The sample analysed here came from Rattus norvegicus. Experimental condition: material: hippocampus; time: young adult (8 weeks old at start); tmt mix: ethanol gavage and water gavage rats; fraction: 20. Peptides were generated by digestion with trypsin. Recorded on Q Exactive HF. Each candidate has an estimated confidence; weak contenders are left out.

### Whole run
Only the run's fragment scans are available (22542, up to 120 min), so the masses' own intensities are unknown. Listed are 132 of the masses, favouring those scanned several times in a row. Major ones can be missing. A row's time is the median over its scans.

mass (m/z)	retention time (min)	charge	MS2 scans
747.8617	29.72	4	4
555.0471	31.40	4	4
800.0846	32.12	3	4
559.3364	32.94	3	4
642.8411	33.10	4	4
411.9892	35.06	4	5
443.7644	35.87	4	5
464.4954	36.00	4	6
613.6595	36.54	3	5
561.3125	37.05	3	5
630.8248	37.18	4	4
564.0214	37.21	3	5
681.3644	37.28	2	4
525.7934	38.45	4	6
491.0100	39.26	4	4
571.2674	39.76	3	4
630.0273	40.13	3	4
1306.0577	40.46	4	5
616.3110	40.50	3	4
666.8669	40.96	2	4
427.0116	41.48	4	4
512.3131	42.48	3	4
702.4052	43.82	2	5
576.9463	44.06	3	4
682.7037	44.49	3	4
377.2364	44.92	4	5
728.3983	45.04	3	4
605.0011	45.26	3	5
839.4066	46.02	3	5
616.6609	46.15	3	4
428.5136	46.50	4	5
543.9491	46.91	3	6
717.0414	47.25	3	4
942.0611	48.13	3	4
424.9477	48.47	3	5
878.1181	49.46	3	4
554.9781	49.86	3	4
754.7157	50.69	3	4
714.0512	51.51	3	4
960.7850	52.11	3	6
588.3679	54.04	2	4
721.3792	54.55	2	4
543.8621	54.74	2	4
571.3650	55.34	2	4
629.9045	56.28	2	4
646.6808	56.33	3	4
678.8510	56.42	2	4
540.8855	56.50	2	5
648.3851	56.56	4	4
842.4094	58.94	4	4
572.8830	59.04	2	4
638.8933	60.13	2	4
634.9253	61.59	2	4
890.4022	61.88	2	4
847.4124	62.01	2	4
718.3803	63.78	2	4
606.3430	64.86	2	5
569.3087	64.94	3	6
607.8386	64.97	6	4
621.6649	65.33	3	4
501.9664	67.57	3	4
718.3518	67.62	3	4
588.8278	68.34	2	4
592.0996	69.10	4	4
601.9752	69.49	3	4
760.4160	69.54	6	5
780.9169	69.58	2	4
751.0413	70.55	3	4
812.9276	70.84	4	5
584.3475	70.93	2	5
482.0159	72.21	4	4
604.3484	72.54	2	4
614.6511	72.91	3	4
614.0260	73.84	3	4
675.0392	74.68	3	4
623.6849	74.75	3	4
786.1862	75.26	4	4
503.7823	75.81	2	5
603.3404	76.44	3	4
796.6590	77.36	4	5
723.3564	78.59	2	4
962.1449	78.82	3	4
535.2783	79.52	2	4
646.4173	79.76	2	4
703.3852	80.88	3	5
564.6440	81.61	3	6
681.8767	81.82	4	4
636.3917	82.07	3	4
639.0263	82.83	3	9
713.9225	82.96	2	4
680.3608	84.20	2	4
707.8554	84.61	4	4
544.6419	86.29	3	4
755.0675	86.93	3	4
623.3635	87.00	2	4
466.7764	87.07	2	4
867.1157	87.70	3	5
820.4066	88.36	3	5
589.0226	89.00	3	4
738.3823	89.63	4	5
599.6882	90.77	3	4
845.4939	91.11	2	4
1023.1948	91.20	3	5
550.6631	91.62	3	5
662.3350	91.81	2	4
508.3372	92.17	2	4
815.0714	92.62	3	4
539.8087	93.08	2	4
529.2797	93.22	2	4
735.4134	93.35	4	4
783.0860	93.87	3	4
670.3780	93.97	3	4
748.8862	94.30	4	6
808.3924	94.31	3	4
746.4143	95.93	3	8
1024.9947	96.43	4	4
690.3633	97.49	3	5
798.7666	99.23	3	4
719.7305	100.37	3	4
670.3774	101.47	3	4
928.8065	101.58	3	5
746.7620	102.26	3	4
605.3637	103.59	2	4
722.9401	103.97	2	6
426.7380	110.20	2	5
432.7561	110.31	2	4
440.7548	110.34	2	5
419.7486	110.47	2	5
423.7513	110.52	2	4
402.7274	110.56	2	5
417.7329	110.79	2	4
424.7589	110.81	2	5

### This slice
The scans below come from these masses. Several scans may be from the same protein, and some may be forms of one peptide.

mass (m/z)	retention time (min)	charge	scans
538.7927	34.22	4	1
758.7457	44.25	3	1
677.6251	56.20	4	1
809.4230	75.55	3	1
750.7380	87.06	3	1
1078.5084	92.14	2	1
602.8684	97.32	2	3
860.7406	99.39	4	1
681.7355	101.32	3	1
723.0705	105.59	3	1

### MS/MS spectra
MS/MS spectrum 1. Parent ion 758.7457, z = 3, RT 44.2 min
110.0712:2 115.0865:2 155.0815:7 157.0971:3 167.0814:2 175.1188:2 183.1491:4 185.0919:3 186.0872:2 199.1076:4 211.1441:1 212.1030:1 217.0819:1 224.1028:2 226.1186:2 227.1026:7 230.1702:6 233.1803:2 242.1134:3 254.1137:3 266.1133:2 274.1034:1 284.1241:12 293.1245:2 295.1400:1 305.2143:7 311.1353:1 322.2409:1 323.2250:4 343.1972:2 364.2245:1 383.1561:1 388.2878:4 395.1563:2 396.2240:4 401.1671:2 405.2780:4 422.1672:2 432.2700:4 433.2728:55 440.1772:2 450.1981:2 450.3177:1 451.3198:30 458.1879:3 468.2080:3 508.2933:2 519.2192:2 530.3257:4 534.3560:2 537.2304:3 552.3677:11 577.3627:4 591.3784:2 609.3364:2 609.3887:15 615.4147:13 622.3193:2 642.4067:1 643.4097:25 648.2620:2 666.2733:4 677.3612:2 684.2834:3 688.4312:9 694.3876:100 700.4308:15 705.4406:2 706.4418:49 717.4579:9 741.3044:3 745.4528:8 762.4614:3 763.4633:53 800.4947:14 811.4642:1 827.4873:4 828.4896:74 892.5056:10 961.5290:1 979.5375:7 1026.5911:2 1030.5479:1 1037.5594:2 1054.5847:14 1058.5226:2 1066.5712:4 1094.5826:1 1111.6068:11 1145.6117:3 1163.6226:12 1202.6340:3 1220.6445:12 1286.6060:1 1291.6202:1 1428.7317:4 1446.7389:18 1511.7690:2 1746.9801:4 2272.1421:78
Proposed sequence: (+304.21)-QPIGQPEGPSSEGPGTK(+304.21)
Estimated probability: 0.99
Peaks accounted for: 155.0815 [internal GP], 157.0971 [internal PS-28], 167.0814 [internal PS-18], 183.1491 [internal PI-28], 185.0919 [internal PS], 186.0872 [internal GQ], 199.1076 [internal PE-28], 211.1441 [internal PI], 212.1030 [internal GPG], 217.0819 [internal SE], 224.1028 [internal GPS-18], 226.1186 [internal QP], 227.1026 [internal PE], 242.1134 [internal GPS], 266.1133 [internal PEG-18], 274.1034 [internal SEG], 284.1241 [internal PEG], 305.2143 [tag ion], 396.2240 [internal PIGQ], 401.1671 [internal PSSE], 405.2780 [a1], 433.2728 [b1], 451.3198 [y1], 458.1879 [internal PSSEG], 468.2080 [internal PEGPS], 530.3257 [b2], 534.3560 [y2-18], 552.3677 [y2], 591.3784 [y3-18], 609.3887 [y3], 615.4147 [a3], 622.3193 [internal PIGQPE], 643.4097 [b3], 688.4312 [y4-18], 700.4308 [b4], 706.4418 [y4], 745.4528 [y5-18], 763.4633 [y5], 800.4947 [a5], 811.4642 [b5-17], 828.4896 [b5], 892.5056 [y6], 961.5290 [y7-18], 979.5375 [y7], 1026.5911 [a7], 1037.5594 [b7-17], 1054.5847 [b7], 1066.5712 [y8], 1094.5826 [b8-17], 1111.6068 [b8], 1145.6117 [y9-18], 1163.6226 [y9], 1202.6340 [y10-18], 1220.6445 [y10], 1428.7317 [y12-18], 1446.7389 [y12], 1511.7690 [b12]

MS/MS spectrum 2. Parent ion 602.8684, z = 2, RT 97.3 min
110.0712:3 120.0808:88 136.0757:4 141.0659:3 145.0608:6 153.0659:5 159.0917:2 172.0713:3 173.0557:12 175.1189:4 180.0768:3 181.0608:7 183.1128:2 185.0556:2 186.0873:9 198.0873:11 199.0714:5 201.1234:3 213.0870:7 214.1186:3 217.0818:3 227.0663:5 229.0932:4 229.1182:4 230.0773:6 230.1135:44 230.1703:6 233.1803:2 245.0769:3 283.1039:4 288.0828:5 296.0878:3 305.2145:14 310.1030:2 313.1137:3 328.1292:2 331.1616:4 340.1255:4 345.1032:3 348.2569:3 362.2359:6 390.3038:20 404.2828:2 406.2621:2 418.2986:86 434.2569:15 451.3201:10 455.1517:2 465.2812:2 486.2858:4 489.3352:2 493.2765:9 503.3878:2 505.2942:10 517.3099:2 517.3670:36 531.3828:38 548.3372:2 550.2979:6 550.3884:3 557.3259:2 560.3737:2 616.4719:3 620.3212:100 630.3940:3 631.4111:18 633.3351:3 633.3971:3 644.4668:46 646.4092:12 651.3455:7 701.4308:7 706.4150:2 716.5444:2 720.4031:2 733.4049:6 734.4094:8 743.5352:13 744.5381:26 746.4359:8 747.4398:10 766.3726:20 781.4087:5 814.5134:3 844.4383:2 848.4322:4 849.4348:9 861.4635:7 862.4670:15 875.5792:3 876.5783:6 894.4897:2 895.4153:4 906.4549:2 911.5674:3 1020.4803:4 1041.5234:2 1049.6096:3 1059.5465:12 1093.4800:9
Proposed sequence: (+304.21)-LIIVMTPN
Estimated probability: 0.95
Peaks accounted for: 213.0870 [y2-17], 230.1135 [y2], 305.2145 [tag ion], 331.1616 [y3], 390.3038 [a1], 418.2986 [b1], 503.3878 [a2], 531.3828 [b2], 616.4719 [a3], 644.4668 [b3], 743.5352 [b4]

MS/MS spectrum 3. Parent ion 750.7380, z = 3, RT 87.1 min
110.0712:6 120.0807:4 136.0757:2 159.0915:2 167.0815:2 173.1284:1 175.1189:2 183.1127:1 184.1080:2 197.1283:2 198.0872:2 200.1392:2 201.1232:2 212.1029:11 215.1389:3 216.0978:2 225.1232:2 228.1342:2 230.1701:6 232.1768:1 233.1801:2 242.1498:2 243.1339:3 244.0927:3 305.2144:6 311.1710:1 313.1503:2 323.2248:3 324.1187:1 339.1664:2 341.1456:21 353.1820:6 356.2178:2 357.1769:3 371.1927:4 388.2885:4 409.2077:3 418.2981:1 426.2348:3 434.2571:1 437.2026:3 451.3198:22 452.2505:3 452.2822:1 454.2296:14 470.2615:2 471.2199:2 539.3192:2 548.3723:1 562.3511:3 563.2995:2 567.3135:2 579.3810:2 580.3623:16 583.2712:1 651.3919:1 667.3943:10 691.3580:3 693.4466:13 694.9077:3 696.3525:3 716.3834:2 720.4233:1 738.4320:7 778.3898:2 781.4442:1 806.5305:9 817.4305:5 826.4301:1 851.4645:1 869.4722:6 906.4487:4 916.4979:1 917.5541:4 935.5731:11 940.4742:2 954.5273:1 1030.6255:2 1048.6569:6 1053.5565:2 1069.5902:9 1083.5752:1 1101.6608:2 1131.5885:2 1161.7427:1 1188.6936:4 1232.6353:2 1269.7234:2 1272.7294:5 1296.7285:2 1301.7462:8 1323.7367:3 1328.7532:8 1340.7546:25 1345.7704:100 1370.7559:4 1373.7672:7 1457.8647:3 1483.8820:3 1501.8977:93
Proposed sequence: ELQVLDGANIQSIMASEK(+304.21)
Estimated probability: 0.99
Peaks accounted for: 215.1389 [a2], 225.1232 [b2-18], 243.1339 [b2], 305.2144 [tag ion], 353.1820 [b3-18], 371.1927 [b3], 426.2348 [y5-18^2], 451.3198 [y1], 452.2505 [b4-18], 470.2615 [b4], 562.3511 [y2-18], 580.3623 [y2], 667.3943 [y3], 720.4233 [y4-18], 738.4320 [y4], 826.4301 [b8], 851.4645 [y5-18], 869.4722 [y5], 940.4742 [b9], 1053.5565 [b10], 1069.5902 [y7]

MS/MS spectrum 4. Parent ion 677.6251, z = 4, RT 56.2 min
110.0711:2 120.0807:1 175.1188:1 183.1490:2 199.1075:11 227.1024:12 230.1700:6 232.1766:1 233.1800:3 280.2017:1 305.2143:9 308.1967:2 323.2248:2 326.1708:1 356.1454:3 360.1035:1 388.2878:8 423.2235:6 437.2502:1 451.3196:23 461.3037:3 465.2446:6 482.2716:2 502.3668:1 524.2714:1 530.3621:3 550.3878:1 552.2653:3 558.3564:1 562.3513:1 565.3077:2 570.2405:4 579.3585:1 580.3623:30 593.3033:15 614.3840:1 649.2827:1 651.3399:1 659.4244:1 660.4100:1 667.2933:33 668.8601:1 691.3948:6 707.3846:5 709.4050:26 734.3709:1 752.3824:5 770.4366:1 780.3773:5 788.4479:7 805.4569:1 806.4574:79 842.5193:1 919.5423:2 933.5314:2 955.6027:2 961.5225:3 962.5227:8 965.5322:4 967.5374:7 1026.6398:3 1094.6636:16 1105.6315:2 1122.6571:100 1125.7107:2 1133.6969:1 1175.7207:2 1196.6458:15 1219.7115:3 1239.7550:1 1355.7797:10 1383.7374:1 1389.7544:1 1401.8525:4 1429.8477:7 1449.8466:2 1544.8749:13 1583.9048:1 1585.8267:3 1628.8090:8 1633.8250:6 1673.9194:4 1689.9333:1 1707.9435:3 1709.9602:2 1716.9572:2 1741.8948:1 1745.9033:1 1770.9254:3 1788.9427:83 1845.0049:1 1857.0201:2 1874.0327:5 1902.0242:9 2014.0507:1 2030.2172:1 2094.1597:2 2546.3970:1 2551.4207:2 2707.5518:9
Proposed sequence: (+304.21)-C(+57.02)QPK(+304.21)PPIDEDLPEEK(+304.21)
Estimated probability: 0.99
Peaks accounted for: 199.1075 [internal PE-28], 227.1024 [internal PE], 305.2143 [tag ion], 308.1967 [internal PPI], 326.1708 [internal PID], 356.1454 [internal PEE], 360.1035 [internal DED], 423.2235 [internal PPID], 437.2502 [a1], 451.3196 [y1], 465.2446 [b1], 502.3668 [internal PK(+304.21)-28], 530.3621 [internal PK(+304.21)], 552.2653 [internal PPIDE], 562.3513 [y2-18], 565.3077 [a2], 570.2405 [internal PIDED], 580.3623 [y2], 593.3033 [b2], 667.2933 [internal PPIDED], 691.3948 [y3-18], 709.4050 [y3], 788.4479 [y4-18], 806.4574 [y4], 919.5423 [y5], 1094.6636 [a4], 1105.6315 [b4-17], 1122.6571 [b4], 1219.7115 [b5], 1401.8525 [a7], 1429.8477 [b7], 1544.8749 [b8], 1585.8267 [y11], 1673.9194 [b9], 1770.9254 [b10-18], 1788.9427 [b10], 1874.0327 [a11], 1902.0242 [b11]

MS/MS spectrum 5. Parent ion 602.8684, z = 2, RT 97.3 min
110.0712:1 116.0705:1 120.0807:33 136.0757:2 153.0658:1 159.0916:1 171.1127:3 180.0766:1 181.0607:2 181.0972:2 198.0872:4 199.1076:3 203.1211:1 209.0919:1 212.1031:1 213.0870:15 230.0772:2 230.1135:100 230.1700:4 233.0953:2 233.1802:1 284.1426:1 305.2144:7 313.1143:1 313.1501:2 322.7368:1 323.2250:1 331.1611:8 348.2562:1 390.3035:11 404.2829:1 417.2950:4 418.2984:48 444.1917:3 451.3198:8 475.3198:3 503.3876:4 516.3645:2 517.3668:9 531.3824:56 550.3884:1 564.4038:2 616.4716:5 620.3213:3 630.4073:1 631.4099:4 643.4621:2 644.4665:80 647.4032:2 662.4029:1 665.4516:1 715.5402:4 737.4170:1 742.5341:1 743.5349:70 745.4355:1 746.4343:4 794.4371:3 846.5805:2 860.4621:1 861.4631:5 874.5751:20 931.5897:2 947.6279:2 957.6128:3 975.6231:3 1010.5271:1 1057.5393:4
Same precursor as scan 2 and at about the same time. Shared peaks include that scan's b1, b2, b3, b4, y2 and y3.
Proposed sequence: (+304.21)-LIIVMTPN
Estimated probability: 0.99
Peaks accounted for: 171.1127 [internal TP-28], 181.0972 [internal TP-18], 199.1076 [internal TP], 212.1031 [y2-18], 213.0870 [y2-17], 230.1135 [y2], 233.0953 [internal MT], 305.2144 [tag ion], 313.1501 [y3-18], 331.1611 [y3], 390.3035 [a1], 418.2984 [b1], 444.1917 [y4-18], 503.3876 [a2], 531.3824 [b2], 616.4716 [a3], 644.4665 [b3], 715.5402 [a4], 743.5349 [b4], 846.5805 [a5], 874.5751 [b5], 947.6279 [a6], 957.6128 [b6-18], 975.6231 [b6]

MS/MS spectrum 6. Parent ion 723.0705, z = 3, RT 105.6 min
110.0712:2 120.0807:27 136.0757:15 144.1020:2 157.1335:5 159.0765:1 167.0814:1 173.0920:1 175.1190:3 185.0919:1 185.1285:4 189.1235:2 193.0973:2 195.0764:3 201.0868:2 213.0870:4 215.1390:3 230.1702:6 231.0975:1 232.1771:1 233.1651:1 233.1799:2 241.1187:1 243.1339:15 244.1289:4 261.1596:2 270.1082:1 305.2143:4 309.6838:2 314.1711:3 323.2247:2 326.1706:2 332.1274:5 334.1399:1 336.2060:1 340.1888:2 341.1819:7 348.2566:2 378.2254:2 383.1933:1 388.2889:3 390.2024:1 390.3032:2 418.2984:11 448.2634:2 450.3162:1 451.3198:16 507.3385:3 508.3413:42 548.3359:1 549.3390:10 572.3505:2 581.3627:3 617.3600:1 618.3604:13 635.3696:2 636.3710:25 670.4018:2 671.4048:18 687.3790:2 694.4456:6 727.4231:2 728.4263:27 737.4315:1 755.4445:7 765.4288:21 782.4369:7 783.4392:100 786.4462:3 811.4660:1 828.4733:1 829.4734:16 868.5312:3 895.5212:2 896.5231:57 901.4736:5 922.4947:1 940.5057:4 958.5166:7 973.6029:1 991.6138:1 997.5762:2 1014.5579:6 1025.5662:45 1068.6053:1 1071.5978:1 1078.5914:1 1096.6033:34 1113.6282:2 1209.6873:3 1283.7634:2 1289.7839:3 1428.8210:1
Proposed sequence: (+304.21)-LMSFLEALETGYGK(+304.21)
Estimated probability: 0.99
Peaks accounted for: 120.0807 [immonium F], 136.0757 [immonium Y], 157.1335 [internal AL-28], 159.0765 [internal TG], 173.0920 [internal EA-28], 185.1285 [internal AL], 201.0868 [internal EA], 213.0870 [internal ET-18], 215.1390 [internal LE-28], 231.0975 [internal ET], 233.1651 [internal FL-28], 243.1339 [internal LE], 261.1596 [internal FL], 305.2143 [tag ion], 314.1711 [internal LEA], 336.2060 [y3^2], 390.2024 [internal FLE], 390.3032 [a1], 418.2984 [b1], 451.3198 [y1], 508.3413 [y2], 549.3390 [b2], 618.3604 [b3-18], 636.3710 [b3], 671.4048 [y3], 728.4263 [y4], 755.4445 [a4], 765.4288 [b4-18], 783.4392 [b4], 811.4660 [y5-18], 829.4734 [y5], 868.5312 [a5], 896.5231 [b5], 940.5057 [y6-18], 958.5166 [y6], 997.5762 [a6], 1025.5662 [b6], 1068.6053 [a7], 1071.5978 [y7], 1078.5914 [b7-18], 1096.6033 [b7], 1209.6873 [b8]

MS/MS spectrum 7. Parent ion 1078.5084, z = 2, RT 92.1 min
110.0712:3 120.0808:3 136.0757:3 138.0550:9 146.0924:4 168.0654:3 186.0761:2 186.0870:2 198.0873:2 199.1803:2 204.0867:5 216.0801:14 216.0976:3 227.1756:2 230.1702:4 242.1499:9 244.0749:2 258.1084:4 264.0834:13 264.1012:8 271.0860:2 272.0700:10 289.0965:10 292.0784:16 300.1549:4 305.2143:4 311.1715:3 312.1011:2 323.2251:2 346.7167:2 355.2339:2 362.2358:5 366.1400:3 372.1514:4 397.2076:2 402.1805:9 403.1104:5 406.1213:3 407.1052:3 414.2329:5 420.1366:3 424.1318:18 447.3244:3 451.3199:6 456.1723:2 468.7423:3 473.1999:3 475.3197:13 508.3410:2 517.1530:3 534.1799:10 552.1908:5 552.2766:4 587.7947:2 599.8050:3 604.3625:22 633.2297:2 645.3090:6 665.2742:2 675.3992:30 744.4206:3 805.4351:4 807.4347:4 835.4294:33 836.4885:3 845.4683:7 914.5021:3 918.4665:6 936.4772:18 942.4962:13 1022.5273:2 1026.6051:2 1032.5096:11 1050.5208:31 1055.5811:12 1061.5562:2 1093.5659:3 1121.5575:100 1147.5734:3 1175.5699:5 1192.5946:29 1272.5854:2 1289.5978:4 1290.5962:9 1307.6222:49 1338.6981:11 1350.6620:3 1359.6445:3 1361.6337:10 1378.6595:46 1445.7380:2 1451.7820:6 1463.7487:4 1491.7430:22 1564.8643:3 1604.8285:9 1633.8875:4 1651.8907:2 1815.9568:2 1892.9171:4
Proposed sequence: (+304.21)-GIEAC(+57.02)TNAADALLQC(+57.02)MN
Estimated probability: 0.99
Peaks accounted for: 186.0870 [internal NA], 198.0873 [internal TN-18], 199.1803 [internal LL-28], 216.0976 [internal TN], 227.1756 [internal LL], 242.1499 [internal LQ], 258.1084 [internal AAD], 264.0834 [internal C(+57.02)M-28], 264.1012 [y2], 289.0965 [internal QC(+57.02)], 292.0784 [internal C(+57.02)M], 300.1549 [internal DAL], 305.2143 [tag ion], 355.2339 [internal LLQ], 362.2358 [b1], 372.1514 [internal NAAD], 402.1805 [internal LQC(+57.02)], 406.1213 [y3-18], 407.1052 [y3-17], 420.1366 [internal QC(+57.02)M], 424.1318 [y3], 447.3244 [a2], 475.3197 [b2], 534.1799 [y4-18], 552.1908 [y4], 604.3625 [b3], 665.2742 [y5], 675.3992 [b4], 807.4347 [a5], 835.4294 [b5], 918.4665 [b6-18], 936.4772 [b6], 1022.5273 [a7], 1032.5096 [b7-18], 1050.5208 [b7], 1093.5659 [a8], 1121.5575 [b8], 1175.5699 [b9-17], 1192.5946 [b9], 1290.5962 [b10-17], 1307.6222 [b10], 1350.6620 [a11], 1361.6337 [b11-17], 1378.6595 [b11], 1463.7487 [a12], 1491.7430 [b12], 1604.8285 [b13], 1892.9171 [b15]

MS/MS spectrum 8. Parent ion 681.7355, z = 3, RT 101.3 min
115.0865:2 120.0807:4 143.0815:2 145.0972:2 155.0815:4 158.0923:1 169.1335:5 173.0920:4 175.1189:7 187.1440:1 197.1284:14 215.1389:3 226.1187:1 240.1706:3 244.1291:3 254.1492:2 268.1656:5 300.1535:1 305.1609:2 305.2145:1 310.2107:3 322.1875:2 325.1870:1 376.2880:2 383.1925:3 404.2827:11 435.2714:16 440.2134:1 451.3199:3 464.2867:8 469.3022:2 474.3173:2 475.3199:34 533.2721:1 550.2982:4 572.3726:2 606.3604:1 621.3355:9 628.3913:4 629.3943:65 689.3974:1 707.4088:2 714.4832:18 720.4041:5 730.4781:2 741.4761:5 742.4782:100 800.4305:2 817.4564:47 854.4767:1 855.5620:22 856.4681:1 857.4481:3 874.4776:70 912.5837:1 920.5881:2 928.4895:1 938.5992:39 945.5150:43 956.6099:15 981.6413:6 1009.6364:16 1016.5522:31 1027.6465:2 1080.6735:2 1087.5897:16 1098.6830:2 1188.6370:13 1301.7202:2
Proposed sequence: (+304.21)-VAPGILTAAAGPVADLFR
Estimated probability: 0.99
Peaks accounted for: 115.0865 [internal AA-28], 120.0807 [immonium F], 143.0815 [internal AA], 145.0972 [internal TA-28], 155.0815 [internal PG], 158.0923 [y1-17], 169.1335 [internal PV-28], 173.0920 [internal TA], 175.1189 [y1], 187.1440 [internal LT-28], 197.1284 [internal PV], 215.1389 [internal LT], 226.1187 [internal APG], 244.1291 [internal TAA], 254.1492 [internal GPV], 268.1656 [internal PGI], 300.1535 [internal ADL], 305.1609 [y2-17], 305.2145 [tag ion], 322.1875 [y2], 325.1870 [internal AGPV], 376.2880 [a1], 383.1925 [internal PVAD], 404.2827 [b1], 435.2714 [y3], 475.3199 [b2], 533.2721 [y4-17], 550.2982 [y4], 572.3726 [b3], 621.3355 [y5], 629.3943 [b4], 714.4832 [a5], 720.4041 [y6], 742.4782 [b5], 800.4305 [y7-17], 817.4564 [y7], 855.5620 [b6], 856.4681 [y8-18], 857.4481 [y8-17], 874.4776 [y8], 928.4895 [y9-17], 938.5992 [b7-18], 945.5150 [y9], 956.6099 [b7], 1009.6364 [b8-18], 1016.5522 [y10], 1027.6465 [b8], 1080.6735 [b9-18], 1087.5897 [y11], 1098.6830 [b9], 1188.6370 [y12], 1301.7202 [y13]

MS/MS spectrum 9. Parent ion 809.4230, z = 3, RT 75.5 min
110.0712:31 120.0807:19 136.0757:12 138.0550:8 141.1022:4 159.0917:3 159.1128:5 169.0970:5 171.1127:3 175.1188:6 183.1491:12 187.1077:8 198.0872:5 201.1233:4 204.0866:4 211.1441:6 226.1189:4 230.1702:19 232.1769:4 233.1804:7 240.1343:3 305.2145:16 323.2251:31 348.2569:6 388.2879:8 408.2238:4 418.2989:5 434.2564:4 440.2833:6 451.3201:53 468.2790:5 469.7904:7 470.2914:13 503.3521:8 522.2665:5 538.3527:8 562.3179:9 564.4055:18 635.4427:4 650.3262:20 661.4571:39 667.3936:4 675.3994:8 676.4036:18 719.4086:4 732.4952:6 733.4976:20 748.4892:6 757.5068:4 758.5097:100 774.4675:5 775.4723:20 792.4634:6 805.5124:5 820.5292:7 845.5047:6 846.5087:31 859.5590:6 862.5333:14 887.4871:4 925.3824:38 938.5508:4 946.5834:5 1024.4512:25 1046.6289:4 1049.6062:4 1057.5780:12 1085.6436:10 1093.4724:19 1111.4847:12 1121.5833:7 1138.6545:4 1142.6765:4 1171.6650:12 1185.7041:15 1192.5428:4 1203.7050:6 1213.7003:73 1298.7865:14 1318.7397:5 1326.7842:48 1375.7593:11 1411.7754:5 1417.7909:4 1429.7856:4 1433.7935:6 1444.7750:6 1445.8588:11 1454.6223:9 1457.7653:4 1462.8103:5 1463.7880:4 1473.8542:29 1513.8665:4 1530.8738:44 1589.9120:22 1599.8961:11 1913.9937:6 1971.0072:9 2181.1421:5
Proposed sequence: (+304.21)-GC(+57.02)QC(+57.02)DVSVEDLTPPLK(+304.21)
Estimated probability: 0.99
Peaks accounted for: 305.2145 [tag ion], 451.3201 [y1], 522.2665 [b2], 564.4055 [y2], 650.3262 [b3], 661.4571 [y3], 758.5097 [y4], 859.5590 [y5], 925.3824 [b5], 1024.4512 [b6], 1093.4724 [b7-18], 1111.4847 [b7], 1192.5428 [b8-18], 1454.6223 [b10]

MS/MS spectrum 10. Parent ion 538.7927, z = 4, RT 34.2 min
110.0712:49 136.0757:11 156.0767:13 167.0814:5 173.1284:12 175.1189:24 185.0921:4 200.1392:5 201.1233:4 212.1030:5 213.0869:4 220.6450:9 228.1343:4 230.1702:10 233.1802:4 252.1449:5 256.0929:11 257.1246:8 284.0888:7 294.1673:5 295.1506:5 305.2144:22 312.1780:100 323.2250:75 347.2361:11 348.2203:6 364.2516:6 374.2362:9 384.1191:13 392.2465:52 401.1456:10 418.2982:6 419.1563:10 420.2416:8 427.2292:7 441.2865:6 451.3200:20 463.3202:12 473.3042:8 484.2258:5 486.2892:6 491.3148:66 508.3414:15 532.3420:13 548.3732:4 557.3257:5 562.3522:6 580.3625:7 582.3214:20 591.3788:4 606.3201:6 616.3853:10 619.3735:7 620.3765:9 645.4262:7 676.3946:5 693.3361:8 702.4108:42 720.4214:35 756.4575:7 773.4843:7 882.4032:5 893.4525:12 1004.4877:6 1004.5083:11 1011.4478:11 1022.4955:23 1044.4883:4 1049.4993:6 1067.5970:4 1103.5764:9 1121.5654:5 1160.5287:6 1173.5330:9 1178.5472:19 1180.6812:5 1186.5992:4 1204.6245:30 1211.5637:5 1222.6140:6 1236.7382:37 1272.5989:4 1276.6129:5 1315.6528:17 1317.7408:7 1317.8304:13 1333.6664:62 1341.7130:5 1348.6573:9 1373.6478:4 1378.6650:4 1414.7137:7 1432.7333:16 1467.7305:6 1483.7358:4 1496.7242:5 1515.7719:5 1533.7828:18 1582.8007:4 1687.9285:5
Proposed sequence: no reliable match

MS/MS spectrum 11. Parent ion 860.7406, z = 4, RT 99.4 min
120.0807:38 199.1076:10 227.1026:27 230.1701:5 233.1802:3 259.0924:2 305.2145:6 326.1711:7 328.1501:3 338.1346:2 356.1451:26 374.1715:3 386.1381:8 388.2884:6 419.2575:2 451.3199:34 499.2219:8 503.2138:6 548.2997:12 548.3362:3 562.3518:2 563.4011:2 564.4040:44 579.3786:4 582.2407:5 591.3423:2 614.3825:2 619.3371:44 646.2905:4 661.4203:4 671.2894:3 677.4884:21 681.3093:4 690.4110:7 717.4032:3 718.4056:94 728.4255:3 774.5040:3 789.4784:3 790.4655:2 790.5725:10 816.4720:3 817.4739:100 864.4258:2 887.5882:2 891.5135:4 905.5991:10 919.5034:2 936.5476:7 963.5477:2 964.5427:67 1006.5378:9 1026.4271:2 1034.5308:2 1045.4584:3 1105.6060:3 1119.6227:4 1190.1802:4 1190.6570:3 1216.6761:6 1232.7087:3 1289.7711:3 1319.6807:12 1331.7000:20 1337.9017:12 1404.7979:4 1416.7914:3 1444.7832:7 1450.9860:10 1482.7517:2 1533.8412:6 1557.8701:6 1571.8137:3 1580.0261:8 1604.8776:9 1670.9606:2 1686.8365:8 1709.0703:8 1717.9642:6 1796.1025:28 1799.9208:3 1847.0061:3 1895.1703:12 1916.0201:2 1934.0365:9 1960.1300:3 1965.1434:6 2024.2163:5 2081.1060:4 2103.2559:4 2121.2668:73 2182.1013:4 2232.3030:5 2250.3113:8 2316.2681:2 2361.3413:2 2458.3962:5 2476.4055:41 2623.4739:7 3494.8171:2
Proposed sequence: (+304.21)-NEAVVFPEEPEVSEELK(+304.21)DLILK(+304.21)
Estimated probability: 0.99
Peaks accounted for: 120.0807 [immonium F], 199.1076 [internal PE-28], 227.1026 [internal PE], 259.0924 [internal EE], 305.2145 [tag ion], 326.1711 [internal PEV], 338.1346 [internal PEE-18], 356.1451 [internal PEE], 374.1715 [internal FPE], 419.2575 [b1], 451.3199 [y1], 503.2138 [internal FPEE], 548.2997 [b2], 548.3362 [internal K(+304.21)D], 564.4040 [y2], 582.2407 [internal PEEPE], 591.3423 [a3], 619.3371 [b3], 661.4203 [internal LK(+304.21)D], 671.2894 [internal PEVSEE], 677.4884 [y3], 681.3093 [internal PEEPEV], 690.4110 [a4], 718.4056 [b4], 774.5040 [internal LK(+304.21)DL], 789.4784 [a5], 790.4655 [internal ELK(+304.21)D], 790.5725 [y4], 817.4739 [b5], 887.5882 [y5-18], 905.5991 [y5], 936.5476 [a6], 964.5427 [b6], 1190.1802 [y15^2], 1319.6807 [b9], 1337.9017 [y6], 1450.9860 [y7], 1580.0261 [y8], 1709.0703 [y9], 1796.1025 [y10], 1895.1703 [y11], 2024.2163 [y12], 2103.2559 [y13-18], 2121.2668 [y13], 2232.3030 [y14-18], 2250.3113 [y14], 2361.3413 [y15-18], 2458.3962 [y16-18], 2476.4055 [y16], 2623.4739 [y17]

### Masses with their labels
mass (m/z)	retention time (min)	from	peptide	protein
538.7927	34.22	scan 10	unlabelled	-
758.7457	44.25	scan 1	(+304.21)-QPIGQPEGPSSEGPGTK(+304.21)	Reps2
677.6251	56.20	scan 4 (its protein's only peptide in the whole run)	(+304.21)-C(+57.02)QPK(+304.21)PPIDEDLPEEK(+304.21)	Adora1 (rests on one peptide)
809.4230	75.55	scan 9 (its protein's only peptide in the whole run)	(+304.21)-GC(+57.02)QC(+57.02)DVSVEDLTPPLK(+304.21)	Kcnq5 (rests on one peptide)
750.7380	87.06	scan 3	ELQVLDGANIQSIMASEK(+304.21)	Exoc1
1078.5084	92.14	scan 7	(+304.21)-GIEAC(+57.02)TNAADALLQC(+57.02)MN	Exoc1
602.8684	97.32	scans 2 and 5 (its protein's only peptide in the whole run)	(+304.21)-LIIVMTPN	Il1rapl1 (rests on one peptide)
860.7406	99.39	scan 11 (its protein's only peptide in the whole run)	(+304.21)-NEAVVFPEEPEVSEELK(+304.21)DLILK(+304.21)	Camkk1 (rests on one peptide)
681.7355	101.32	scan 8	(+304.21)-VAPGILTAAAGPVADLFR	Reps2
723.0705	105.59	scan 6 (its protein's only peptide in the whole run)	(+304.21)-LMSFLEALETGYGK(+304.21)	Pde1b (rests on one peptide)

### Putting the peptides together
- Scans 1 and 8: 2 peptides of Similar to RalBP1 associated Eps domain containing protein 2 (RalBP1-interacting protein 2) (Predicted) (Reps2, A6K2P2). These scans cover residues 50-67 and 218-234 of its 649 residues.
- Scans 3 and 7: 2 peptides of Exocyst complex component 1 (Exoc1, A0A8I5ZLJ5). These scans cover residues 202-219 and 307-323 of its 919 residues.